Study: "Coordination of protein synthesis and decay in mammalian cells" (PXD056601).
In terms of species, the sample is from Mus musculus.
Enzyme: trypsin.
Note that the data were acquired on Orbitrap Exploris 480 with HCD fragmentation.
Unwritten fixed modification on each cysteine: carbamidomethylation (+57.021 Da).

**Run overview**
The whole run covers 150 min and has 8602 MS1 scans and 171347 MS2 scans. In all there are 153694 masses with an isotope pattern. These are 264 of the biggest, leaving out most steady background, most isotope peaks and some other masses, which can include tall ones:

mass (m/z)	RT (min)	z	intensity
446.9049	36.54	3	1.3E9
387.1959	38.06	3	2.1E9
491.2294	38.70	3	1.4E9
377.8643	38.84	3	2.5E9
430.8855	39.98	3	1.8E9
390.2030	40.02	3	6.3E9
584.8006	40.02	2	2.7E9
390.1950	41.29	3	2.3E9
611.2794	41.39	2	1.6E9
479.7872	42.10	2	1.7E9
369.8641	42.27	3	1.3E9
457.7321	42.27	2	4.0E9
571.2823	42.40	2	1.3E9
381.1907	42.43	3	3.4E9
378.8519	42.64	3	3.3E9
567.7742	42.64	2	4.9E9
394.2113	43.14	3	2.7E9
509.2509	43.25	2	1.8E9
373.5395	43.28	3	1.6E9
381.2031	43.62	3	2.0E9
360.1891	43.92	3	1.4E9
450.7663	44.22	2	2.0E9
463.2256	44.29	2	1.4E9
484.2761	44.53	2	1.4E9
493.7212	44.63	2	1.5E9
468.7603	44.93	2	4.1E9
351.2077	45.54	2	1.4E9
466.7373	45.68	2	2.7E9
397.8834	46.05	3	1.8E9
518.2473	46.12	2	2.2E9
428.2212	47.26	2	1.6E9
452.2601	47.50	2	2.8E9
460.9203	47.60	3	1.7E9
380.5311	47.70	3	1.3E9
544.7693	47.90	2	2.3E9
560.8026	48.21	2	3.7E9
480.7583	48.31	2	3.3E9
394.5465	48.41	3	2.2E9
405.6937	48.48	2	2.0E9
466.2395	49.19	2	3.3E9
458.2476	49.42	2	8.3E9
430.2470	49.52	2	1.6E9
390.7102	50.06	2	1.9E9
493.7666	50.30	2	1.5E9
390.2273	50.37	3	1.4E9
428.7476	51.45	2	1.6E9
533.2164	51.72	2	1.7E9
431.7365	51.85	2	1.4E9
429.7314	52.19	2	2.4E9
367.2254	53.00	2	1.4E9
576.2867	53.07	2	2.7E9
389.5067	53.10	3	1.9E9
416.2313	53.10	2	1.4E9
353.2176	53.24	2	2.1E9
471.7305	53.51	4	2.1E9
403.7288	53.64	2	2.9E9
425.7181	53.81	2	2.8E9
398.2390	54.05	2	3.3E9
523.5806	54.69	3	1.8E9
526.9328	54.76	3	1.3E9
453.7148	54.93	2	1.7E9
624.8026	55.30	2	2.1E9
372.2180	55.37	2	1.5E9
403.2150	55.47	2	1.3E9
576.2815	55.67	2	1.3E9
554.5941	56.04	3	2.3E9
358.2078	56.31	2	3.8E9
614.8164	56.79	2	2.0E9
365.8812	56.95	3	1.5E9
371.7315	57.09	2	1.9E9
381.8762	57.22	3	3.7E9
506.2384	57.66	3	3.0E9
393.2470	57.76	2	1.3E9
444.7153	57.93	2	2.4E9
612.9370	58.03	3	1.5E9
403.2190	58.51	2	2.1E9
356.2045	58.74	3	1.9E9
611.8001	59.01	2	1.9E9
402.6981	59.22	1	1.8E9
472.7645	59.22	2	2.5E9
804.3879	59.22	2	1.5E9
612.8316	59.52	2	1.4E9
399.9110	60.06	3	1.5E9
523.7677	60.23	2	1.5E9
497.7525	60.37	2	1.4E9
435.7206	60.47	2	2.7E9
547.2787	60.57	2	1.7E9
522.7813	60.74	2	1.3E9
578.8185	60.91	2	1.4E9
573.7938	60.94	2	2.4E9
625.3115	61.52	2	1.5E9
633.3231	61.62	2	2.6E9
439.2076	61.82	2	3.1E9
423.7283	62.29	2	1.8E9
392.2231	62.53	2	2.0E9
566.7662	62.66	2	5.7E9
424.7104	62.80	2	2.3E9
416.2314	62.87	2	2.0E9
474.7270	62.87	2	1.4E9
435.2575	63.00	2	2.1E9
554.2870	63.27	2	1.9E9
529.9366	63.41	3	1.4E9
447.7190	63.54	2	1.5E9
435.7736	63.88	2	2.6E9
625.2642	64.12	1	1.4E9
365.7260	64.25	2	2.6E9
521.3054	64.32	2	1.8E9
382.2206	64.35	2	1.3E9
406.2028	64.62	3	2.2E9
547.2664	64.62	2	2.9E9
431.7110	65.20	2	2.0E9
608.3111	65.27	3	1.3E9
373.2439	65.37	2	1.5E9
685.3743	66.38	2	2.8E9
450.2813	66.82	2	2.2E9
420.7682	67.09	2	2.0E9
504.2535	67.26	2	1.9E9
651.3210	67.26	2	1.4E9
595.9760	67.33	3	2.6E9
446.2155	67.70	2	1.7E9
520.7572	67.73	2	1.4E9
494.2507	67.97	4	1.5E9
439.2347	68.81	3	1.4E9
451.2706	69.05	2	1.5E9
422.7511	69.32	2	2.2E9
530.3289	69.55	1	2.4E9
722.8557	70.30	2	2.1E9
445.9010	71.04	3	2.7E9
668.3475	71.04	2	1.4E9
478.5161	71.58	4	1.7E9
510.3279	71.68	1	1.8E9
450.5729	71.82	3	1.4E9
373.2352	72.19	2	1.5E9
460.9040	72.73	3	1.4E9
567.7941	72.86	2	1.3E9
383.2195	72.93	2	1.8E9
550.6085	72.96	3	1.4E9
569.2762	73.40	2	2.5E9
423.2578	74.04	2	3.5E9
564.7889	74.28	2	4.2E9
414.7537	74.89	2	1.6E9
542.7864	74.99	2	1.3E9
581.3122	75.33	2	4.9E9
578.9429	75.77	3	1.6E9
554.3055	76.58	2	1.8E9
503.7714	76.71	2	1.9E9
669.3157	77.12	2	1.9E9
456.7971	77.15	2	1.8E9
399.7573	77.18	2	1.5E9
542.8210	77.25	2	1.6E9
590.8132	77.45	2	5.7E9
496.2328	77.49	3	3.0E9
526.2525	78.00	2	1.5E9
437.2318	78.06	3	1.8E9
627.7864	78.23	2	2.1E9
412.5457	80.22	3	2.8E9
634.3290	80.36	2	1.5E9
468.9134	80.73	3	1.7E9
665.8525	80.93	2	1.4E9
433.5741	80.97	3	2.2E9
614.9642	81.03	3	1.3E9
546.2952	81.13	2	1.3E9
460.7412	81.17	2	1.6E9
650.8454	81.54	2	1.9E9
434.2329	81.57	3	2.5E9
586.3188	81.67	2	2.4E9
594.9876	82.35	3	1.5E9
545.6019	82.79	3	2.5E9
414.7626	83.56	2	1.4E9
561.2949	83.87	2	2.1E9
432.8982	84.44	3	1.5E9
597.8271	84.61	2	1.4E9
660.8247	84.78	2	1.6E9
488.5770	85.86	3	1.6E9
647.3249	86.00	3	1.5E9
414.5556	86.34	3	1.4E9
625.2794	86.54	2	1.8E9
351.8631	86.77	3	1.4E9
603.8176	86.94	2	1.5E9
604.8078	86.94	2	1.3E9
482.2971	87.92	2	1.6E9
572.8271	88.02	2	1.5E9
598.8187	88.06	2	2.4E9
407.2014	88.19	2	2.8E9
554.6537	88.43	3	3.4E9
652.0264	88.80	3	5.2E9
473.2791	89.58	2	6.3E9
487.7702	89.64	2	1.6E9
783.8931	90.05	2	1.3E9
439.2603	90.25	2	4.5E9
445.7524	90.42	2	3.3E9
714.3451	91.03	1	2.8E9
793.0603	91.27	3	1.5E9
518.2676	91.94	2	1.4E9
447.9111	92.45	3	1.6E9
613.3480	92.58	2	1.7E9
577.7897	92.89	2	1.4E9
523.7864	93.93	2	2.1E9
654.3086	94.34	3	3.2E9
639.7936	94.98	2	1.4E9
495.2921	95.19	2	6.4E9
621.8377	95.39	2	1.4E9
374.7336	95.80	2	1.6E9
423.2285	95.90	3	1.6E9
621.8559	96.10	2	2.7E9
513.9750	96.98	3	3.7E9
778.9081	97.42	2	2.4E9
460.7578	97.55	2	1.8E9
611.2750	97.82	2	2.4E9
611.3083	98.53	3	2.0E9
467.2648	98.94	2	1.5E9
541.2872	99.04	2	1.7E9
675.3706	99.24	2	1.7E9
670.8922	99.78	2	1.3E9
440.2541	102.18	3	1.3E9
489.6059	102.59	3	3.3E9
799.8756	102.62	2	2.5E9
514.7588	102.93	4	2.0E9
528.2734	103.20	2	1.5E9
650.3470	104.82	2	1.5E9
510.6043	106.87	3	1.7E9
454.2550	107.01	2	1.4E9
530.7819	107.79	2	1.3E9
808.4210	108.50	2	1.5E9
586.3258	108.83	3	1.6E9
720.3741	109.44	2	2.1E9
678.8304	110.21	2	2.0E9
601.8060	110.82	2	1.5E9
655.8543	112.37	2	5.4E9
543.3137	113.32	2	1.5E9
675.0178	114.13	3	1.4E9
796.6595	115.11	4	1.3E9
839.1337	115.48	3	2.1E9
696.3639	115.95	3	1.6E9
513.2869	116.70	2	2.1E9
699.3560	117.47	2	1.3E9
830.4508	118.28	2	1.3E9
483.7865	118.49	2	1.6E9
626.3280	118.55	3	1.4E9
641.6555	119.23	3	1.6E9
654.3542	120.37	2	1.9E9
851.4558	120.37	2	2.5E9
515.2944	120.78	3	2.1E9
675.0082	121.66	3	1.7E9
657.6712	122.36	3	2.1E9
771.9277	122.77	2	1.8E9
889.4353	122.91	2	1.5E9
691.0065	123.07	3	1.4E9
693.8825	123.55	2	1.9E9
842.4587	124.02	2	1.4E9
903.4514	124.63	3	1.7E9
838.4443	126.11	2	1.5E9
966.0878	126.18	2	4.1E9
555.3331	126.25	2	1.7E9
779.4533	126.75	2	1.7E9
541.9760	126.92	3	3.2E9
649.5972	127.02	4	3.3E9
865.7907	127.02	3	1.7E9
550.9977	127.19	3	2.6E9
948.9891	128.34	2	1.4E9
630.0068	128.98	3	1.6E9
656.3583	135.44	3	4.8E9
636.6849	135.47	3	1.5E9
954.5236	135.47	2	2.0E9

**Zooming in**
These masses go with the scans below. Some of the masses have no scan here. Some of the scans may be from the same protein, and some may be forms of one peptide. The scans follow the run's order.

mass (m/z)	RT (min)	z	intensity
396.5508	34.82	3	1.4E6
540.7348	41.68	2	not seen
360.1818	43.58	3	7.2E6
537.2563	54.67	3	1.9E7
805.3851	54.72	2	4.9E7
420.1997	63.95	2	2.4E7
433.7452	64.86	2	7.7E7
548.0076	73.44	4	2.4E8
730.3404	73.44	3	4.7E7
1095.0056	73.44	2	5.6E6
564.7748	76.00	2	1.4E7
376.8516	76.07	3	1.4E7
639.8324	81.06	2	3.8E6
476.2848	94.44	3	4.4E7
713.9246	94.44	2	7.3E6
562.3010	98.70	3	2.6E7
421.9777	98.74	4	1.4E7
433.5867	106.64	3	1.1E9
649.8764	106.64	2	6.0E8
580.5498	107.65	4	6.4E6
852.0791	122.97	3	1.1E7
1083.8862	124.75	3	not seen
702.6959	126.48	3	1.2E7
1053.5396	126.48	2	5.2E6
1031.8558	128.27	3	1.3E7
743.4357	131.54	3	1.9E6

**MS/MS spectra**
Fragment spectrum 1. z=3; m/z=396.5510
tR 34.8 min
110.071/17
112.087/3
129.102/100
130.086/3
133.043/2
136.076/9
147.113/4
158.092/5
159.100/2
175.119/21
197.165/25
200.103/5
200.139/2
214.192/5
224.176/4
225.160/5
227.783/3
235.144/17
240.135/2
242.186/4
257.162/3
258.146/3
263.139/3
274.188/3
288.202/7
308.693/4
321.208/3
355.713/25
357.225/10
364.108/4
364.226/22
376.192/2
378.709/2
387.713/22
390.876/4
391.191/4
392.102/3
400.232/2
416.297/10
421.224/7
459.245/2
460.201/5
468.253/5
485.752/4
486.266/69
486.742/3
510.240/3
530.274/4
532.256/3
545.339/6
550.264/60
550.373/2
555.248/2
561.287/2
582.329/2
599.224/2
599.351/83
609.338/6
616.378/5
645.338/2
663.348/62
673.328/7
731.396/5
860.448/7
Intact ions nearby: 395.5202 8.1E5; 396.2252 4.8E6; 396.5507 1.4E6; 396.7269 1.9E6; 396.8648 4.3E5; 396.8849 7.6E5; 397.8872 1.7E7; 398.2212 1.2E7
Peptide candidates:
1. KAQEDAEKLR | 99%
Peak annotations: 175.119: y(1) +R, 288.202: y(2) +L, 416.297: y(3) +K, 545.339: y(4) +E, 616.378: y(5) +A, 308.693: y(5)++, 860.448: y(7) +ED, 530.274: y(9)++ +AQ, 200.139: b(2) +KA, 158.092: y(1)-NH3, 599.351: y(5)-NH3, 485.752: y(8)-H2O++, 390.876: precursor-NH3+++, 112.087: imm. R-NH3

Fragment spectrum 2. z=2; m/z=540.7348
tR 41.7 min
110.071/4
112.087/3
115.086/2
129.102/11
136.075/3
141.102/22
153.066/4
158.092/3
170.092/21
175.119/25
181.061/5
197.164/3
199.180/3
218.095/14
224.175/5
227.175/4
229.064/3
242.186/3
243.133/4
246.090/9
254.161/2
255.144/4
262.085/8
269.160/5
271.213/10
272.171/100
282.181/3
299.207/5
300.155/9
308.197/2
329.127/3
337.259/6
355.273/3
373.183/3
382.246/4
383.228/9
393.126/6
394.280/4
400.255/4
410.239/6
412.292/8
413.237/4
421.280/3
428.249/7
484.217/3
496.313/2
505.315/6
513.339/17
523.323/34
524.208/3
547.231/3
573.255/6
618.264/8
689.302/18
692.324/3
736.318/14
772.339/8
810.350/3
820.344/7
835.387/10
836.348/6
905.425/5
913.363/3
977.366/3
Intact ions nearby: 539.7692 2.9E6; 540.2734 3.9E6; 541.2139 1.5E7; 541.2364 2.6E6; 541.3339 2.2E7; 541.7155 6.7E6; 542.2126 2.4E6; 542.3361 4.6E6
Peptide candidates:
1. NMVYTCHR | 90%
Peak annotations: 175.119: y(1) +R, 573.255: y(4) +TCH, 736.318: y(5) +Y, 835.387: y(6) +V, 246.090: b(2) +NM, 158.092: y(1)-NH3, 229.064: b(2)-NH3, 218.095: a(2), 110.071: imm. H, 112.087: imm. R-NH3, 136.075: imm. Y
Likely interfering peptide: NM(+15.99)MAACDPR/2 at m/z 541.21, with 262.085: b(2), 272.171: y(2), 393.126: b(3), 547.231: y(4), 618.264: y(5), 689.302: y(6), 820.344: y(7)

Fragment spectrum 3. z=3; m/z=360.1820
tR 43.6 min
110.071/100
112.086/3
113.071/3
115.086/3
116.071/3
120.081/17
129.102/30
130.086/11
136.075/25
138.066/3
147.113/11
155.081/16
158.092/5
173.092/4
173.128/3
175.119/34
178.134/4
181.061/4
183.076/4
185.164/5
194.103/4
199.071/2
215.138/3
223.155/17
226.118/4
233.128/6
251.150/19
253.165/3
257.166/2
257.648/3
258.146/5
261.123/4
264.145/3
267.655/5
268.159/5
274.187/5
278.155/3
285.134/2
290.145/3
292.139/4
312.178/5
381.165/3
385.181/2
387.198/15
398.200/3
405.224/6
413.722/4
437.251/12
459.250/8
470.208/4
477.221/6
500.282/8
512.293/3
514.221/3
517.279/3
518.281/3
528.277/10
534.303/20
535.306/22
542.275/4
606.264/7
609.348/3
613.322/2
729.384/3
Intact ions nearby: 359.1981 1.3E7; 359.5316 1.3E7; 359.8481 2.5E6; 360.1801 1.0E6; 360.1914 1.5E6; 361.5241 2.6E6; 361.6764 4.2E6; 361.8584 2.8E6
Peptide candidates:
1. KTDTEEEVK | 30%
Peak annotations: 147.113: y(1) +K, 173.092: b(3)++ +KTD, 129.102: y(1)-H2O, 130.086: y(1)-NH3

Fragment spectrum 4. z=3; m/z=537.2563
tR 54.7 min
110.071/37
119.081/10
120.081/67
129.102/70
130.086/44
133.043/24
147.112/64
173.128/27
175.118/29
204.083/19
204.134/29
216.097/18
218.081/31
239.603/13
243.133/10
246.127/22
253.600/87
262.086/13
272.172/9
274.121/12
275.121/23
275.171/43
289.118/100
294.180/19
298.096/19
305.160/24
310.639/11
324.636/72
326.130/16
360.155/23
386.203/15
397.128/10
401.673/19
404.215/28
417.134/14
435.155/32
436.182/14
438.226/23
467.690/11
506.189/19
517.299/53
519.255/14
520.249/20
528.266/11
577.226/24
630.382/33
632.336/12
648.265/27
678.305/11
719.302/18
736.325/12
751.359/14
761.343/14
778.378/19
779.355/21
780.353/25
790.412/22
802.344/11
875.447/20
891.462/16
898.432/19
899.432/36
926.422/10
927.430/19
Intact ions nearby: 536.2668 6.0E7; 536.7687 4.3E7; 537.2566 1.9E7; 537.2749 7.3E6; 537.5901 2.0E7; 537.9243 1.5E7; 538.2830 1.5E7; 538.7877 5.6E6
Peptide candidates:
1. HCHAAAATCILEAGK | 99%
Peak annotations: 147.112: y(1) +K, 204.134: y(2) +G, 275.171: y(3) +A, 404.215: y(4) +E, 517.299: y(5) +L, 630.382: y(6) +I, 790.412: y(7) +C, 891.462: y(8) +T, 438.226: y(13)+++, 298.096: b(2) +HC, 435.155: b(3) +H, 218.081: b(3)++, 506.189: b(4) +A, 253.600: b(4)++, 577.226: b(5) +A, 289.118: b(5)++, 648.265: b(6) +A, 324.636: b(6)++, 719.302: b(7) +A, 360.155: b(7)++, 129.102: y(1)-H2O, 130.086: y(1)-NH3, 386.203: y(4)-H2O, 802.344: b(8)-H2O, 401.673: b(8)-H2O++, 243.133: internal-LE, 246.127: internal-CI-CO, 262.086: internal-TC, 274.121: internal-CI, 110.071: imm. H, 133.043: imm. C(cam)

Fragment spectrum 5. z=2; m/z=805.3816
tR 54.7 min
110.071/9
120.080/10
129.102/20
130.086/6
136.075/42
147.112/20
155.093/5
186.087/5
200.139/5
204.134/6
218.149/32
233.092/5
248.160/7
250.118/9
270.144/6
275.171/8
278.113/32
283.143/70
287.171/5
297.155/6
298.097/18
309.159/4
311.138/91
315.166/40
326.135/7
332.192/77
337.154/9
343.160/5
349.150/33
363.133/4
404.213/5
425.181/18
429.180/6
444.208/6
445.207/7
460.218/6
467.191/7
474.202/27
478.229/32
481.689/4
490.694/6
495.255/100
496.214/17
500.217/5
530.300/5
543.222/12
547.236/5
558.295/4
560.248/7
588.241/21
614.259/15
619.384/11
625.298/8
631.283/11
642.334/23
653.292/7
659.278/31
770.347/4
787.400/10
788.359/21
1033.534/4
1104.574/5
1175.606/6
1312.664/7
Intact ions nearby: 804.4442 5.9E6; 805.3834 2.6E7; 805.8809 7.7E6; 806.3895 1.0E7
The same neutral mass as scan 4, at another charge and at about the same time. Recurring here: scan 4's b(2), y(1), y(2), y(3) and y(4).
Peptide candidates:
1. HCHAAAATCILEAGK | 90%
Peak annotations: 147.112: y(1) +K, 204.134: y(2) +G, 275.171: y(3) +A, 404.213: y(4) +E, 1033.534: y(10), 1104.574: y(11) +A, 1175.606: y(12) +A, 1312.664: y(13) +H, 298.097: b(2) +HC, 490.694: b(9)++, 547.236: b(10)++ +I, 129.102: y(1)-H2O, 130.086: y(1)-NH3, 481.689: b(9)-H2O++, 110.071: imm. H

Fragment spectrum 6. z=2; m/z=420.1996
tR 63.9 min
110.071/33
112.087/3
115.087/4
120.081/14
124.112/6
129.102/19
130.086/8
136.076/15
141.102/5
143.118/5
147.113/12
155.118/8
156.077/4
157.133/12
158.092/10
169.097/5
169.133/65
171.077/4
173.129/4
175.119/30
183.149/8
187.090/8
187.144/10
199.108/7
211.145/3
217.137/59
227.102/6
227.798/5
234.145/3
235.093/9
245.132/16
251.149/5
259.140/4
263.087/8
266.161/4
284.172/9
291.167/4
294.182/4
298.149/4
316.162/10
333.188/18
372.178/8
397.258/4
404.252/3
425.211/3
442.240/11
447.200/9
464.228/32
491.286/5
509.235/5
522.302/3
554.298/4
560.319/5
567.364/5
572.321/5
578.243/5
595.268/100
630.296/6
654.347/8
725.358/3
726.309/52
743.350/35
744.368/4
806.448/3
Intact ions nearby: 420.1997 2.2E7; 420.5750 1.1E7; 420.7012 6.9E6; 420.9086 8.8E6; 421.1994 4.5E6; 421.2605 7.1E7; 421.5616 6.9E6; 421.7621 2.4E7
Peptide candidates:
1. IMMMGTR | 99%
Peak annotations: 175.119: y(1) +R, 333.188: y(3) +GT, 464.228: y(4) +M, 595.268: y(5) +M, 726.309: y(6) +M, 245.132: b(2) +IM, 158.092: y(1)-NH3, 259.140: y(2)-NH3, 316.162: y(3)-NH3, 447.200: y(4)-NH3, 578.243: y(5)-NH3, 217.137: a(2), 235.093: internal-MM-CO, 263.087: internal-MM, 112.087: imm. R-NH3
Likely interfering peptide: ALYSLGSK/2 at m/z 419.74, with 147.113: y(1), 234.145: y(2), 291.167: y(3), 404.252: y(4), 491.286: y(5), 654.347: y(6)

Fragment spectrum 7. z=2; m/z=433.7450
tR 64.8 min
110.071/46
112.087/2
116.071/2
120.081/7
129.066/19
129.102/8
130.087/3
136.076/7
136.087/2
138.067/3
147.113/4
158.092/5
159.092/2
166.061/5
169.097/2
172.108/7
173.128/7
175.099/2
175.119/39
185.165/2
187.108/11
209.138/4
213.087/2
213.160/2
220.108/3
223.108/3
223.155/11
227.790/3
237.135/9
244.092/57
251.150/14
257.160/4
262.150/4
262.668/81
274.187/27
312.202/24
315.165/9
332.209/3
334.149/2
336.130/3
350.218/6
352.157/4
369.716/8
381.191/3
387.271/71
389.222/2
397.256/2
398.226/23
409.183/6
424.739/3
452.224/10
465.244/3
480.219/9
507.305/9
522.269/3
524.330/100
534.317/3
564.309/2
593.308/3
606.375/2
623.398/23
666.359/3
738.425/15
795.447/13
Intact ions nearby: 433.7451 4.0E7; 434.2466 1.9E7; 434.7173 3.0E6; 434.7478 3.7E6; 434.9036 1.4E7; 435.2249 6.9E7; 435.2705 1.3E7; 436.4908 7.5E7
Peptide candidates:
1. ENVIHVR | 35%
2. ENIVHVR | 10%
The order of two neighbouring residues is in doubt.
Peak annotations under the best match: 175.119: y(1) +R, 274.187: y(2) +V, 524.330: y(4) +IH, 262.668: y(4)++, 623.398: y(5) +V, 312.202: y(5)++, 244.092: b(2) +EN, 593.308: b(5) +VIH, 158.092: y(1)-NH3, 257.160: y(2)-NH3, 507.305: y(4)-NH3, 606.375: y(5)-NH3, 315.165: a(3), 424.739: precursor-H2O++, 185.165: internal-VI-CO, 209.138: internal-HV-CO, 213.160: internal-VI, 223.155: internal-IH-CO, 237.135: internal-HV, 251.150: internal-IH, 350.218: internal-VIH, 110.071: imm. H, 112.087: imm. R-NH3

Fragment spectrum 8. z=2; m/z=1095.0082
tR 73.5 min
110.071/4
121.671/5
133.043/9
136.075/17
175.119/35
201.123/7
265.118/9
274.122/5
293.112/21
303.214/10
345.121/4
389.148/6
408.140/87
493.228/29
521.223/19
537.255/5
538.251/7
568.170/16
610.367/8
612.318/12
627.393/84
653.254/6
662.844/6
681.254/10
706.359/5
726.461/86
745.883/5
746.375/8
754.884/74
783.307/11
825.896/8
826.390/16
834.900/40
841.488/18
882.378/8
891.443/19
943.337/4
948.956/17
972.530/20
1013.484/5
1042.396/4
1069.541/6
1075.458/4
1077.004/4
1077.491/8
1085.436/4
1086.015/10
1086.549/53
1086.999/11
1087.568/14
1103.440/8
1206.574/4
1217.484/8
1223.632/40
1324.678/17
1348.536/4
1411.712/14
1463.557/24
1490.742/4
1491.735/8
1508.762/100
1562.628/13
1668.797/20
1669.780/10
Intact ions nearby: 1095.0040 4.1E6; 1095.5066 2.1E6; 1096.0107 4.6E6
Peptide candidates:
1. YEDICPSTHNMDVPNIKR | 99%
Peak annotations: 175.119: y(1) +R, 303.214: y(2) +K, 627.393: y(5) +PNI, 726.461: y(6) +V, 841.488: y(7) +D, 972.530: y(8) +M, 1223.632: y(10) +HN, 612.318: y(10)++, 1324.678: y(11) +T, 662.844: y(11)++, 1411.712: y(12) +S, 706.359: y(12)++, 1508.762: y(13) +P, 754.884: y(13)++, 1668.797: y(14) +C, 834.900: y(14)++, 891.443: y(15)++ +I, 948.956: y(16)++ +D, 1013.484: y(17)++ +E, 293.112: b(2) +YE, 408.140: b(3) +D, 521.223: b(4) +I, 681.254: b(5) +C, 1103.440: b(9), 1217.484: b(10) +N, 1348.536: b(11) +M, 1463.557: b(12) +D, 1562.628: b(13) +V, 610.367: y(5)-NH3, 1069.541: y(9)-NH3, 1490.742: y(13)-H2O, 1491.735: y(13)-NH3, 745.883: y(13)-H2O++, 746.375: y(13)-NH3++, 825.896: y(14)-H2O++, 826.390: y(14)-NH3++, 1085.436: b(9)-H2O, 265.118: a(2), 493.228: a(4), 1075.458: a(9), 274.122: internal-IC, 345.121: internal-CPS, 389.148: internal-DIC, 110.071: imm. H, 133.043: imm. C(cam), 136.075: imm. Y

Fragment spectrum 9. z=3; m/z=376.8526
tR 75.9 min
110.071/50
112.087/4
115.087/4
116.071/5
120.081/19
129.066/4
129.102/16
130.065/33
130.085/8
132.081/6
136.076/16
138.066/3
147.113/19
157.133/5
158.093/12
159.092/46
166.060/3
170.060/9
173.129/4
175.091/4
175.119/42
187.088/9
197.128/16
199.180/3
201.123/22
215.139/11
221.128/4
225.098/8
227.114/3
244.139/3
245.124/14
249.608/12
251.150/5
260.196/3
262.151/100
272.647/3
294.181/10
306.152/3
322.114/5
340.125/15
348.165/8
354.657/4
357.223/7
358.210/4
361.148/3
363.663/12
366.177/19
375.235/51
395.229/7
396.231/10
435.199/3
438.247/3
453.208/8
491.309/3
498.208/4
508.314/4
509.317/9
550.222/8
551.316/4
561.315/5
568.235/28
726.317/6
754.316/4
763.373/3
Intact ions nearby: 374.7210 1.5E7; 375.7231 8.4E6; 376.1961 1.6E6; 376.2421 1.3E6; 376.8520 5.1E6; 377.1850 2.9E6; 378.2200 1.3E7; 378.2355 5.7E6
Peptide candidates:
1. DLHSDWLSR | 99%
Peak annotations: 175.119: y(1) +R, 262.151: y(2) +S, 375.235: y(3) +L, 561.315: y(4) +W, 763.373: y(6) +SD, 366.177: b(3) +DLH, 453.208: b(4) +S, 568.235: b(5) +D, 754.316: b(6) +W, 158.093: y(1)-NH3, 244.139: y(2)-H2O, 245.124: y(2)-NH3, 357.223: y(3)-H2O, 358.210: y(3)-NH3, 272.647: y(4)-NH3++, 348.165: b(3)-H2O, 435.199: b(4)-H2O, 550.222: b(5)-H2O, 201.123: a(2), 726.317: a(6), 225.098: internal-HS, 251.150: internal-LH, 322.114: internal-HSD-H2O, 340.125: internal-HSD, 110.071: imm. H, 112.087: imm. R-NH3, 159.092: imm. W

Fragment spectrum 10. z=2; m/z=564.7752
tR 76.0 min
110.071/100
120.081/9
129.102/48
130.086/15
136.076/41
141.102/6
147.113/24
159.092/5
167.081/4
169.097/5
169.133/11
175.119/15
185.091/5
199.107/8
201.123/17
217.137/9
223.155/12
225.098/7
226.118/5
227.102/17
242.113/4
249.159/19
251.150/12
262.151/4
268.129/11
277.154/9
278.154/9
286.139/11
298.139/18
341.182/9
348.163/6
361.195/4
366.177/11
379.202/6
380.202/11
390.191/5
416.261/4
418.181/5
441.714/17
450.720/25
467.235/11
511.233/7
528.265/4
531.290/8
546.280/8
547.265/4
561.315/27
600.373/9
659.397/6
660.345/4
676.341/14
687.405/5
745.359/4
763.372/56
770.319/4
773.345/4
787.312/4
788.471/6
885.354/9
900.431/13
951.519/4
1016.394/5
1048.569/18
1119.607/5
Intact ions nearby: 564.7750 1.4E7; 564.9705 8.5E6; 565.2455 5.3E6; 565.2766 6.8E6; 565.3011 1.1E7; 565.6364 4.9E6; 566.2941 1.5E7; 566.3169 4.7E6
The same neutral mass as scan 9, in a different charge state and at about the same time. Shared peaks include scan 9's b(3), y(1), y(2), y(4) and y(6).
Peptide candidates:
1. DLHSDWLSR | 99%
Peak annotations: 175.119: y(1) +R, 262.151: y(2) +S, 561.315: y(4) +WL, 676.341: y(5) +D, 763.372: y(6) +S, 900.431: y(7) +H, 450.720: y(7)++, 366.177: b(3) +DLH, 745.359: y(6)-H2O, 441.714: y(7)-H2O++, 348.163: b(3)-H2O, 201.123: a(2), 110.071: imm. H, 159.092: imm. W

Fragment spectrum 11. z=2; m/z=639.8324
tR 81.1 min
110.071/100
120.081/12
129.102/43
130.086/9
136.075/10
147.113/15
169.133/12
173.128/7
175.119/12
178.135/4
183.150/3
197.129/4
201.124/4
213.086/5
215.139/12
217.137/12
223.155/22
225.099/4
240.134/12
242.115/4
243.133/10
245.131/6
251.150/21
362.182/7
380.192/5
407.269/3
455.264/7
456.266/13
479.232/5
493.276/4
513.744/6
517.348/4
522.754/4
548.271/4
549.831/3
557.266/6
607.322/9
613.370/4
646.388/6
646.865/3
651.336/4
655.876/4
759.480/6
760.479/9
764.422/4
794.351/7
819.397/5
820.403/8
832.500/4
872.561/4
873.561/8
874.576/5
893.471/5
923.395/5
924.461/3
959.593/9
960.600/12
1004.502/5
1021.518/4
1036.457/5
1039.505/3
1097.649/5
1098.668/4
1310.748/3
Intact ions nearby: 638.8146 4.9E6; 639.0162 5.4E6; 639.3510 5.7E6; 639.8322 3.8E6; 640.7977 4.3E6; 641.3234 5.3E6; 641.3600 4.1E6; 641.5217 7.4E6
Peptide candidates:
1. EKQELEDFLK | 90%
Peak annotations: 147.113: y(1) +K, 407.269: y(3) +FL, 651.336: y(5) +ED, 764.422: y(6) +L, 893.471: y(7) +E, 1021.518: y(8) +Q, 129.102: y(1)-H2O, 130.086: y(1)-NH3, 1004.502: y(8)-NH3, 240.134: b(2)-H2O, 120.081: imm. F

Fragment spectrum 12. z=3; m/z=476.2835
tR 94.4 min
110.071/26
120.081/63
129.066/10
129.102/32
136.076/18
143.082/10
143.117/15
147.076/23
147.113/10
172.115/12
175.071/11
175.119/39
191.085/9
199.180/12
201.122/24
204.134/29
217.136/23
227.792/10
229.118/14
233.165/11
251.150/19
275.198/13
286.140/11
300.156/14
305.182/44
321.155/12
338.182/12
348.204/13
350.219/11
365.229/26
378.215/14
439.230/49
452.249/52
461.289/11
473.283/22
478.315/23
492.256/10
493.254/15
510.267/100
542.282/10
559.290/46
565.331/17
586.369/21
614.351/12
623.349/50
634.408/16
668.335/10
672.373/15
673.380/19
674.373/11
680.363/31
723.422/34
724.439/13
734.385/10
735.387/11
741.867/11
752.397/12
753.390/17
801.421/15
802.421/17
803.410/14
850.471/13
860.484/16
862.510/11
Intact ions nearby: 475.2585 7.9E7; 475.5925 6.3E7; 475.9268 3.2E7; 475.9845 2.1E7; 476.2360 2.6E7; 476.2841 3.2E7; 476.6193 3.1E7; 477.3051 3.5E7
Peptide candidates:
1. KVHLVGIDIFTGK | 99%
Peak annotations: 147.113: y(1) +K, 204.134: y(2) +G, 305.182: y(3) +T, 452.249: y(4) +F, 565.331: y(5) +I, 680.363: y(6) +D, 850.471: y(8) +GI, 365.229: b(3) +KVH, 478.315: b(4) +L, 634.408: b(6) +VG, 862.510: b(8) +ID, 129.102: y(1)-H2O, 348.204: b(3)-NH3, 461.289: b(4)-NH3, 286.140: internal-GID, 350.219: internal-VHL, 110.071: imm. H, 120.081: imm. F

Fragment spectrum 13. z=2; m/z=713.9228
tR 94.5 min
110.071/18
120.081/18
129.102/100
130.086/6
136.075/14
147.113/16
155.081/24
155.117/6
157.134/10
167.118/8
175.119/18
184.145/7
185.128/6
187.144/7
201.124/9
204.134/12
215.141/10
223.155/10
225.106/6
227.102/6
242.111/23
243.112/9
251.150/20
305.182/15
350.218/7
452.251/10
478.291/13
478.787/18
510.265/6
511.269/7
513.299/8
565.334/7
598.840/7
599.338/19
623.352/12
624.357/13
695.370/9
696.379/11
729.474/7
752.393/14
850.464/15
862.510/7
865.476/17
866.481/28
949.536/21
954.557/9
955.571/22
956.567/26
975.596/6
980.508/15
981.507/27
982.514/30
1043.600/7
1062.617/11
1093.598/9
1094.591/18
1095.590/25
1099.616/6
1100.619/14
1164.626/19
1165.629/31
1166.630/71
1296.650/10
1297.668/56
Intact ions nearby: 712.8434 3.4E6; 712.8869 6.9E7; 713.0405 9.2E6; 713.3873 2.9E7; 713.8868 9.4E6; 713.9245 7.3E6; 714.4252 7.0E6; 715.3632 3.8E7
Same neutral mass as scan 12, in a different charge state and at about the same time. Shared peaks include that scan's b(8), y(1), y(2), y(3), y(4), y(5) and y(8).
Peptide candidates:
1. KVHLVGIDIFTGK | 99%
Peak annotations: 147.113: y(1) +K, 204.134: y(2) +G, 305.182: y(3) +T, 452.251: y(4) +F, 565.334: y(5) +I, 850.464: y(8) +GID, 949.536: y(9) +V, 1062.617: y(10) +L, 862.510: b(8), 975.596: b(9) +I, 129.102: y(1)-H2O, 130.086: y(1)-NH3, 729.474: b(7)-H2O, 110.071: imm. H, 120.081: imm. F

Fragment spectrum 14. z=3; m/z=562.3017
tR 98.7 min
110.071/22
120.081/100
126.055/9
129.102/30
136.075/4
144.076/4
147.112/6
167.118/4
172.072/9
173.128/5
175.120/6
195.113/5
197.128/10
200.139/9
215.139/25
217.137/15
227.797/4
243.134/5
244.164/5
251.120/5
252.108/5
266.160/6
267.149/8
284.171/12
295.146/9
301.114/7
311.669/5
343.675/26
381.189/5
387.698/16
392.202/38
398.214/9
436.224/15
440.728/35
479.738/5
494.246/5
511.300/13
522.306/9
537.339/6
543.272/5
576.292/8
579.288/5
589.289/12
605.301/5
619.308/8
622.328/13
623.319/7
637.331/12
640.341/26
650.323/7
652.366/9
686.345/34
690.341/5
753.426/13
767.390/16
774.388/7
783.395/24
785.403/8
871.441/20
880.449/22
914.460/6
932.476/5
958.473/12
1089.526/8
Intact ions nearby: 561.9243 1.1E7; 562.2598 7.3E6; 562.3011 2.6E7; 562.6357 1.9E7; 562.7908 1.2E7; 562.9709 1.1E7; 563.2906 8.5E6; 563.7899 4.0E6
Peptide candidates:
1. EIAKLDDFLELNHK | 99%
Peak annotations: 147.112: y(1) +K, 284.171: y(2) +H, 398.214: y(3) +N, 511.300: y(4) +L, 640.341: y(5) +E, 753.426: y(6) +L, 622.328: y(10)++, 243.134: b(2) +EI, 785.403: b(7), 932.476: b(8) +F, 129.102: y(1)-H2O, 266.160: y(2)-H2O, 267.149: y(2)-NH3, 381.189: y(3)-NH3, 623.319: y(5)-NH3, 311.669: y(5)-H2O++, 537.339: b(5)-H2O, 652.366: b(6)-H2O, 767.390: b(7)-H2O, 914.460: b(8)-H2O, 579.288: b(10)-NH3++, 215.139: a(2), 110.071: imm. H, 120.081: imm. F
Likely interfering peptide: NGEFFMSPHDFVTR/3 at m/z 561.92, with 172.072: b(2), 175.120: y(1), 301.114: b(3), 522.306: y(4), 637.331: y(5), 774.388: y(6), 871.441: y(7), 958.473: y(8)

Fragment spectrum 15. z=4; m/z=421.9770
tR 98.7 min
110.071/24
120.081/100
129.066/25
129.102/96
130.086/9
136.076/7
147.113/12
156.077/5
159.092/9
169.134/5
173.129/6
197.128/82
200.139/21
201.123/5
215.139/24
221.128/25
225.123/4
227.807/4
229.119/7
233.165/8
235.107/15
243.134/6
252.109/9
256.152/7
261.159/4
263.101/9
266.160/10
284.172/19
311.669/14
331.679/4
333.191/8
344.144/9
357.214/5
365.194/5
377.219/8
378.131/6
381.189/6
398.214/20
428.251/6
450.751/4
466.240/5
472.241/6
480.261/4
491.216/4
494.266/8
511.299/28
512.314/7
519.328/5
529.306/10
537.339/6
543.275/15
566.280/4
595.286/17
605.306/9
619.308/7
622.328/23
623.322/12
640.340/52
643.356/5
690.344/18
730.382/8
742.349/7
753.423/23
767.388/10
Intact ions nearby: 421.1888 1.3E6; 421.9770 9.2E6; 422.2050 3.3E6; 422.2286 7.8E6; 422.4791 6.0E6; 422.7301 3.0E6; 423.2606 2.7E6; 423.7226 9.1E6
Same neutral mass as scan 14, at another charge and at about the same time. Shared peaks include that scan's b(2), y(1), y(2), y(3), y(4), y(5) and y(6).
Peptide candidates:
1. EIAKLDDFLELNHK | 99%
Peak annotations: 147.113: y(1) +K, 284.172: y(2) +H, 398.214: y(3) +N, 511.299: y(4) +L, 256.152: y(4)++, 640.340: y(5) +E, 753.423: y(6) +L, 377.219: y(6)++, 450.751: y(7)++ +F, 243.134: b(2) +EI, 129.102: y(1)-H2O, 130.086: y(1)-NH3, 266.160: y(2)-H2O, 381.189: y(3)-NH3, 494.266: y(4)-NH3, 311.669: y(5)-H2O++, 225.123: b(2)-H2O, 537.339: b(5)-H2O, 767.388: b(7)-H2O, 215.139: a(2), 200.139: internal-AK, 201.123: internal-LD-CO, 229.119: internal-LD, 233.165: internal-FL-CO, 235.107: internal-DF-CO, 252.109: internal-NH, 261.159: internal-FL, 263.101: internal-DF, 344.144: internal-LDD, 357.214: internal-KLD, 365.194: internal-LNH, 378.131: internal-DDF, 428.251: internal-AKLD, 472.241: internal-KLDD, 491.216: internal-LDDF, 110.071: imm. H, 120.081: imm. F

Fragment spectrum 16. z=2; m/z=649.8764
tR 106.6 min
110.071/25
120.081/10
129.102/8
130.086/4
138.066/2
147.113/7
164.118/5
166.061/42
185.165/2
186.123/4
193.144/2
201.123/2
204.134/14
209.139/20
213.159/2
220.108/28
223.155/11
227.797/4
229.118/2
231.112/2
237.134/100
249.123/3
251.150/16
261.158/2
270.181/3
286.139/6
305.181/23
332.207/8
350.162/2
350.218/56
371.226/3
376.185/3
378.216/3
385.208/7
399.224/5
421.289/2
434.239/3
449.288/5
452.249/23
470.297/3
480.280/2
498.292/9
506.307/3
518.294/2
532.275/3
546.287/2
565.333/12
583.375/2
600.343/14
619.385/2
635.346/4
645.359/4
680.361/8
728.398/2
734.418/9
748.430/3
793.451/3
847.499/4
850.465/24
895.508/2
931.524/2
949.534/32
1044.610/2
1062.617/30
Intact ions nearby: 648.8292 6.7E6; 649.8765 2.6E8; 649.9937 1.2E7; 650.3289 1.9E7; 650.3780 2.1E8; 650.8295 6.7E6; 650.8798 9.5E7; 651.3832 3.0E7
Compared with scan 12, this peptide measures about 128.09 Da lighter. Shared peaks include scan 12's y(1), y(2), y(3), y(4), y(5), y(6) and y(8). Shifted by that mass: scan 12's b(3) to 237.134 (b(2) here), b(4) to 350.218 (b(3) here), b(6) to 506.307 (b(5) here), b(8) to 734.418 (b(7) here).
Peptide candidates:
1. VHLVGIDIFTGK | 99%
Peak annotations: 147.113: y(1) +K, 204.134: y(2) +G, 305.181: y(3) +T, 452.249: y(4) +F, 565.333: y(5) +I, 680.361: y(6) +D, 793.451: y(7) +I, 850.465: y(8) +G, 949.534: y(9) +V, 1062.617: y(10) +L, 600.343: y(11)++ +H, 237.134: b(2) +VH, 350.218: b(3) +L, 449.288: b(4) +V, 506.307: b(5) +G, 734.418: b(7) +ID, 847.499: b(8) +I, 129.102: y(1)-H2O, 130.086: y(1)-NH3, 186.123: y(2)-H2O, 434.239: y(4)-H2O, 931.524: y(9)-H2O, 1044.610: y(10)-H2O, 332.207: b(3)-H2O, 209.139: a(2), 421.289: a(4), 185.165: internal-LV-CO, 201.123: internal-ID-CO, 213.159: internal-LV, 223.155: internal-HL-CO, 229.118: internal-ID, 231.112: internal-FT-H2O, 249.123: internal-FT, 251.150: internal-HL, 261.158: internal-IF, 270.181: internal-LVG, 286.139: internal-GID, 376.185: internal-DIF, 385.208: internal-VGID, 399.224: internal-GIDI, 110.071: imm. H, 120.081: imm. F

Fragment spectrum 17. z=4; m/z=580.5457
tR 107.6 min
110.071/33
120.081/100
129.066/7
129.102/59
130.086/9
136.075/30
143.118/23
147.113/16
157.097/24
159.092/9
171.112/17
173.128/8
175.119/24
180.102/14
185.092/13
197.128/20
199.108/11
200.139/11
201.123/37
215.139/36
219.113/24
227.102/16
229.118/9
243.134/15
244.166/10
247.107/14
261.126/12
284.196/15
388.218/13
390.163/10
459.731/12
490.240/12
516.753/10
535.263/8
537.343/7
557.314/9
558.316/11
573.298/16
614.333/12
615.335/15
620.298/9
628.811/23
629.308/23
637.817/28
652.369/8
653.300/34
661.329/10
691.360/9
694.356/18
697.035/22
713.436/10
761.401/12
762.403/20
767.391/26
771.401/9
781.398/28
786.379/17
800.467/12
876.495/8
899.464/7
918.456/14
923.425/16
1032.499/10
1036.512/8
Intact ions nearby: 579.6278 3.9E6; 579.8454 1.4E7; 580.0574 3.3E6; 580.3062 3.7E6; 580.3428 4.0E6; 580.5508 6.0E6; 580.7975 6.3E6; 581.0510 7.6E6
Relative to scan 14, the neutral mass is about 634.27 Da heavier. Shared peaks include scan 14's b(2). Moved by the same mass: scan 14's y(1) to 781.398 (y(5) here), y(2) to 918.456 (y(6) here), y(3) to 1032.499 (y(7) here).
Peptide candidates:
1. EIAKLDDFLELNHKYWER | 90%
Peak annotations: 175.119: y(1) +R, 490.240: y(3) +WE, 653.300: y(4) +Y, 781.398: y(5) +K, 918.456: y(6) +H, 459.731: y(6)++, 1032.499: y(7) +N, 516.753: y(7)++, 573.298: y(8)++ +L, 637.817: y(9)++ +E, 694.356: y(10)++ +L, 243.134: b(2) +EI, 628.811: y(9)-H2O++, 629.308: y(9)-NH3++, 537.343: b(5)-H2O, 652.369: b(6)-H2O, 767.391: b(7)-H2O, 215.139: a(2), 200.139: internal-AK, 201.123: internal-LD-CO, 229.118: internal-LD, 110.071: imm. H, 120.081: imm. F, 136.075: imm. Y, 159.092: imm. W

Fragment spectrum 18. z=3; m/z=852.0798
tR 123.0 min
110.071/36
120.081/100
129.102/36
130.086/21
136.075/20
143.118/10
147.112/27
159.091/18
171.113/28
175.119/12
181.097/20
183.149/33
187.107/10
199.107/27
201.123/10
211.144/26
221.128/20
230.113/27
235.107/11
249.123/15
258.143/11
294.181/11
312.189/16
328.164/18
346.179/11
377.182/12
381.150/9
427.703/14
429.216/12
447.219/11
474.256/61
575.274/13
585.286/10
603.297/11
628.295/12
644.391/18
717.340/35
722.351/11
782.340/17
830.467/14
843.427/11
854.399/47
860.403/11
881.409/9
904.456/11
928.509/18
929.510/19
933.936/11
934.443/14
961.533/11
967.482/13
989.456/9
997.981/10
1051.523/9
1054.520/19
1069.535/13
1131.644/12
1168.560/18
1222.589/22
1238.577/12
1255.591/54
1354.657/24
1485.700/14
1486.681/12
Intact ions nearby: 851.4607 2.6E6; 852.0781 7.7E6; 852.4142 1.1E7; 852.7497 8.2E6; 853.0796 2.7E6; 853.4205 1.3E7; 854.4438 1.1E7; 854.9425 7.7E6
Peptide candidates:
1. LPTFTQFSFMVSNSLHNEPTEK | 99%
Peak annotations: 147.112: y(1) +K, 474.256: y(4) +PTE, 603.297: y(5) +E, 717.340: y(6) +N, 854.399: y(7) +H, 427.703: y(7)++, 967.482: y(8) +L, 1054.520: y(9) +S, 1168.560: y(10) +N, 1255.591: y(11) +S, 628.295: y(11)++, 1354.657: y(12) +V, 1485.700: y(13) +M, 860.403: y(15)++ +SF, 933.936: y(16)++ +F, 211.144: b(2) +LP, 312.189: b(3) +T, 1069.535: b(9), 129.102: y(1)-H2O, 130.086: y(1)-NH3, 258.143: y(2)-H2O, 585.286: y(5)-H2O, 989.456: y(17)-NH3++, 294.181: b(3)-H2O, 904.456: b(8)-H2O, 1051.523: b(9)-H2O, 183.149: a(2), 171.113: internal-PT-CO, 181.097: internal-PT-H2O, 187.107: internal-VS, 199.107: internal-PT, 201.123: internal-SL, 221.128: internal-TF-CO, 230.113: internal-TQ, 235.107: internal-FS, 249.123: internal-TF, 377.182: internal-FTQ, 381.150: internal-HNE, 447.219: internal-PTFT, 722.351: internal-PTFTQF, 110.071: imm. H, 120.081: imm. F, 934.443: y(16)++ isotope

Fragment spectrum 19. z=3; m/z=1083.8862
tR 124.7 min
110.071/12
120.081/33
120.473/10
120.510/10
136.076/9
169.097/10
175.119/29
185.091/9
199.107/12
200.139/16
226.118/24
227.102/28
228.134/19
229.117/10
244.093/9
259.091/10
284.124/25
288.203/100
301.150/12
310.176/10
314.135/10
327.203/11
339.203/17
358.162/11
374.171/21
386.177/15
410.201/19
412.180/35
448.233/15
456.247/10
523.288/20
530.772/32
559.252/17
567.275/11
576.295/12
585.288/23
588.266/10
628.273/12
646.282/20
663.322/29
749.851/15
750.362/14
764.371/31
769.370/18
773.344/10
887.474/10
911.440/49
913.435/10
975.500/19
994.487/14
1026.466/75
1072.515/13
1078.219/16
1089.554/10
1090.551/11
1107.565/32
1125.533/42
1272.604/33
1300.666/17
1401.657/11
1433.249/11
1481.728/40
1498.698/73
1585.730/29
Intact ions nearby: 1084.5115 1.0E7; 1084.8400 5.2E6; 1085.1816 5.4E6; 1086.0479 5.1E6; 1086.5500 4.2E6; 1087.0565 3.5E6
Peptide candidates:
1. RNDFQLIGIQDGYLSLLQDSGEVREDLR | 60%
Peak annotations: 175.119: y(1) +R, 288.203: y(2) +L, 530.772: y(9)++, 975.500: y(17)++, 386.177: b(3) +RND, 887.474: b(7), 1300.666: b(11), 1481.728: b(26)++, 1078.219: precursor-NH3+++, 358.162: internal-EDL, 120.081: imm. F, 136.076: imm. Y
Likely interfering peptide: QVVEEPSPQLPADQFSPEFVDFTSQCLR/3 at m/z 1084.18, with 228.134: b(2), 327.203: b(3), 448.233: y(3), 456.247: b(4), 576.295: y(4), 585.288: b(5), 663.322: y(5), 764.371: y(6), 769.370: b(7), 911.440: y(7), 994.487: b(9), 1026.466: y(8), 1107.565: b(10), 1125.533: y(9), 1272.604: y(10), 1498.698: y(12), 1585.730: y(13)

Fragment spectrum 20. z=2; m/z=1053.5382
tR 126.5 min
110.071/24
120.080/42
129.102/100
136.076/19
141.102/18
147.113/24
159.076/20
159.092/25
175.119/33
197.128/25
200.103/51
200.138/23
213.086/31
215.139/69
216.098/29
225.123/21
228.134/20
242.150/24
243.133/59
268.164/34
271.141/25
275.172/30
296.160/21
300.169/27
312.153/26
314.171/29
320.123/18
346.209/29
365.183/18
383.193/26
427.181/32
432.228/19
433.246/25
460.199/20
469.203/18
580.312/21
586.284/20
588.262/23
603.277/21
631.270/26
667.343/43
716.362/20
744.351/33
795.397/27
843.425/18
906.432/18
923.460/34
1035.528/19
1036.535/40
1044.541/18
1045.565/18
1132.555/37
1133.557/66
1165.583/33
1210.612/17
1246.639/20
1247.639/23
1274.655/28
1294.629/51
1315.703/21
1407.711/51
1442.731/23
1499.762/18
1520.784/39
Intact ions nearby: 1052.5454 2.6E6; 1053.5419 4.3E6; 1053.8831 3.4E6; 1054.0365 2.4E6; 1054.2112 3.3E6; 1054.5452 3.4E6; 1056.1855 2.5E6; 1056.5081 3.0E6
Peptide candidates:
1. AQASEVLLEELQQSFSQAK | 99%
Peak annotations: 147.113: y(1) +K, 346.209: y(3) +QA, 433.246: y(4) +S, 580.312: y(5) +F, 667.343: y(6) +S, 795.397: y(7) +Q, 923.460: y(8) +Q, 1036.535: y(9) +L, 1165.583: y(10) +E, 1294.629: y(11) +E, 1407.711: y(12) +L, 1520.784: y(13) +L, 200.103: b(2) +AQ, 271.141: b(3) +A, 586.284: b(6) +SEV, 129.102: y(1)-H2O, 200.138: y(2)-H2O, 906.432: y(8)-NH3, 469.203: b(5)-H2O, 1044.541: precursor-H2O++, 120.080: imm. F

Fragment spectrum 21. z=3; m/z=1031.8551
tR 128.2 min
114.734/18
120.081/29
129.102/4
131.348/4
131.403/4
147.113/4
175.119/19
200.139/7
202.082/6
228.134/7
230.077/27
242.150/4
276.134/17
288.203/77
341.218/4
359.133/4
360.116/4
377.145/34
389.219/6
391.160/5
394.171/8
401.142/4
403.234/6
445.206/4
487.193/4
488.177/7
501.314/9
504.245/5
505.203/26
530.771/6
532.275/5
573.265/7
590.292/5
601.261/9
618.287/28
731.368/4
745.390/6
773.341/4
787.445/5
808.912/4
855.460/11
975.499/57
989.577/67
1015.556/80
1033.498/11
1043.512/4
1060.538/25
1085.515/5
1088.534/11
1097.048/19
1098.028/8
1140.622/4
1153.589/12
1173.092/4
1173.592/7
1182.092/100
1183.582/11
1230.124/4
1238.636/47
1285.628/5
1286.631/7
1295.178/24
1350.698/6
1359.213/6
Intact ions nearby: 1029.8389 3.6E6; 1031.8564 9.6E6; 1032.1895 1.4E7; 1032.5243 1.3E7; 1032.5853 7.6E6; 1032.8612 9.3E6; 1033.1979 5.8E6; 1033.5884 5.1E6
Peptide candidates:
1. NDFQLIGIQDGYLSLLQDSGEVREDLR | 99%
Peak annotations: 175.119: y(1) +R, 288.203: y(2) +L, 532.275: y(4) +ED, 787.445: y(6) +VR, 1060.538: y(9) +SGE, 530.771: y(9)++, 808.912: y(14)++, 975.499: y(17)++ +GYL, 1097.048: y(19)++ +QD, 1153.589: y(20)++ +I, 1182.092: y(21)++ +G, 1238.636: y(22)++ +I, 1295.178: y(23)++ +L, 1359.213: y(24)++ +Q, 230.077: b(2) +ND, 377.145: b(3) +F, 505.203: b(4) +Q, 618.287: b(5) +L, 731.368: b(6) +I, 1043.512: y(9)-NH3, 1088.534: y(19)-NH3++, 1173.092: y(21)-H2O++, 1230.124: y(22)-NH3++, 1350.698: y(24)-NH3++, 359.133: b(3)-H2O, 360.116: b(3)-NH3, 487.193: b(4)-H2O, 488.177: b(4)-NH3, 601.261: b(5)-NH3, 1183.582: b(11)-H2O, 202.082: a(2), 590.292: a(5), 242.150: internal-QL, 276.134: internal-FQ, 389.219: internal-FQL, 391.160: internal-DFQ, 504.245: internal-DFQL, 120.081: imm. F, 1173.592: y(21)-H2O++ isotope
Likely interfering peptide: NIILEEGKEILVGDVGQTVDDPYTTFVK/3 at m/z 1031.53, with 147.113: y(1), 228.134: b(2), 341.218: b(3), 855.460: y(7), 1085.515: y(9), 1285.628: y(11)

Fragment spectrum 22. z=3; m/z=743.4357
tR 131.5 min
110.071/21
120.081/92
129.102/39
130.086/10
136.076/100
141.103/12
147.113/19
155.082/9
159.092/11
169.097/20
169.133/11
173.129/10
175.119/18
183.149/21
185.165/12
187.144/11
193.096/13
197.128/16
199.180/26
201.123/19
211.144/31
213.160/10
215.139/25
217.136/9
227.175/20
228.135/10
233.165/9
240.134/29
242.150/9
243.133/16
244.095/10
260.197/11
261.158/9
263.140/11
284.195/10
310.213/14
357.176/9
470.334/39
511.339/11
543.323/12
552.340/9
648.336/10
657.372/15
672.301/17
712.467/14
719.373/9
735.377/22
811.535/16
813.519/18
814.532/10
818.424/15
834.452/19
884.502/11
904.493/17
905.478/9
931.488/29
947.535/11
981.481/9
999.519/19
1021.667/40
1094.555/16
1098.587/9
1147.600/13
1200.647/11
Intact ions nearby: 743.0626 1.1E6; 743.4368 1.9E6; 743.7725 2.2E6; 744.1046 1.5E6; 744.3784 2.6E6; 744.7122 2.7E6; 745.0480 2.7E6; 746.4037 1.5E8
Peptide candidates:
1. ILGKDFEQYLPLVIEPLIK | 99%
Peak annotations: 147.113: y(1) +K, 260.197: y(2) +I, 187.144: y(3)++ +L, 470.334: y(4) +P, 712.467: y(6) +IE, 811.535: y(7) +V, 1021.667: y(9) +PL, 511.339: y(9)++, 227.175: b(2) +IL, 284.195: b(3) +G, 931.488: b(8), 1094.555: b(9) +Y, 129.102: y(1)-H2O, 130.086: y(1)-NH3, 199.180: a(2), 183.149: internal-LP-CO, 185.165: internal-LV-CO, 211.144: internal-LP, 213.160: internal-LV, 215.139: internal-IE-CO, 243.133: internal-IE, 310.213: internal-PLV, 552.340: internal-PLVIE, 120.081: imm. F, 136.076: imm. Y

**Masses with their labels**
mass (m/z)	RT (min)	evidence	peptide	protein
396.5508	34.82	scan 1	KAQEDAEKLR	Rabep1
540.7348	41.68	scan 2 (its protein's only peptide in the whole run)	NMVYTCHR	Rarg (or a close relative) (rests on one peptide)
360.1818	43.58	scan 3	KTDTEEEVK (only a guess)	Rabep1, if the peptide is right
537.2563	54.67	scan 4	HCHAAAATCILEAGK	Commd3
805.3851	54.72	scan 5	HCHAAAATCILEAGK	Commd3
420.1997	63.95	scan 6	IMMMGTR	Ublcp1
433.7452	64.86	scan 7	ENVIHVR (only a guess)	-
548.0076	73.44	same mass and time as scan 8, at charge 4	YEDICPSTHNMDVPNIKR	Eif5a (or a close relative)
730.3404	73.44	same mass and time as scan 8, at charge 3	YEDICPSTHNMDVPNIKR	Eif5a (or a close relative)
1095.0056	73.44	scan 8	YEDICPSTHNMDVPNIKR	Eif5a (or a close relative)
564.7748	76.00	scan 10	DLHSDWLSR	Aga
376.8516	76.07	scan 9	DLHSDWLSR	Aga
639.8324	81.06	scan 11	EKQELEDFLK	Rabep1
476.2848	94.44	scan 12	KVHLVGIDIFTGK	Eif5a (or a close relative)
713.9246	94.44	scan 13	KVHLVGIDIFTGK	Eif5a (or a close relative)
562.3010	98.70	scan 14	EIAKLDDFLELNHK	Ublcp1
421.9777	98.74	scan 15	EIAKLDDFLELNHK	Ublcp1
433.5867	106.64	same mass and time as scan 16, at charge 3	VHLVGIDIFTGK	Eif5a (or a close relative)
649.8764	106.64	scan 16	VHLVGIDIFTGK	Eif5a (or a close relative)
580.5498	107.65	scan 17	EIAKLDDFLELNHKYWER	Ublcp1
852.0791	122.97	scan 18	LPTFTQFSFMVSNSLHNEPTEK	Aga
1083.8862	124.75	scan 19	RNDFQLIGIQDGYLSLLQDSGEVREDLR (uncertain)	Eif5a, if the peptide is right
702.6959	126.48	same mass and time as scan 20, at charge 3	AQASEVLLEELQQSFSQAK	Rabep1
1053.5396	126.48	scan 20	AQASEVLLEELQQSFSQAK	Rabep1
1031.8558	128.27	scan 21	NDFQLIGIQDGYLSLLQDSGEVREDLR	Eif5a
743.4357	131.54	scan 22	ILGKDFEQYLPLVIEPLIK	Ranbp6

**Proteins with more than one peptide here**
- Scans 1, 11 and 20: 3 peptides of Rab GTPase-binding effector protein 1 (Rabep1, O35551). These scans cover residues 176-185, 577-586 and 603-621 of its 862 residues. Scan 3 may belong here too.
- Scans 6, 14, 15 and 17: 3 peptides of Ubiquitin-like domain-containing CTD phosphatase 1 (Ublcp1, Q8BGR9). These scans cover residues 72-78 and 293-310 of its 318 residues.
- Scans 8, 12, 13, 16 and 21: 4 peptides of Eukaryotic translation initiation factor 5A-1 (Eif5a, P63242). These scans cover residues 55-67 and 69-113 of its 154 residues. 3 of the peptides could also come from a close relative. Scan 19 may belong here too.
- Scans 9, 10 and 18: 2 peptides of N(4)-(beta-N-acetylglucosaminyl)-L-asparaginase (Aga, Q64191). These scans cover residues 153-161 and 320-341 of its 346 residues.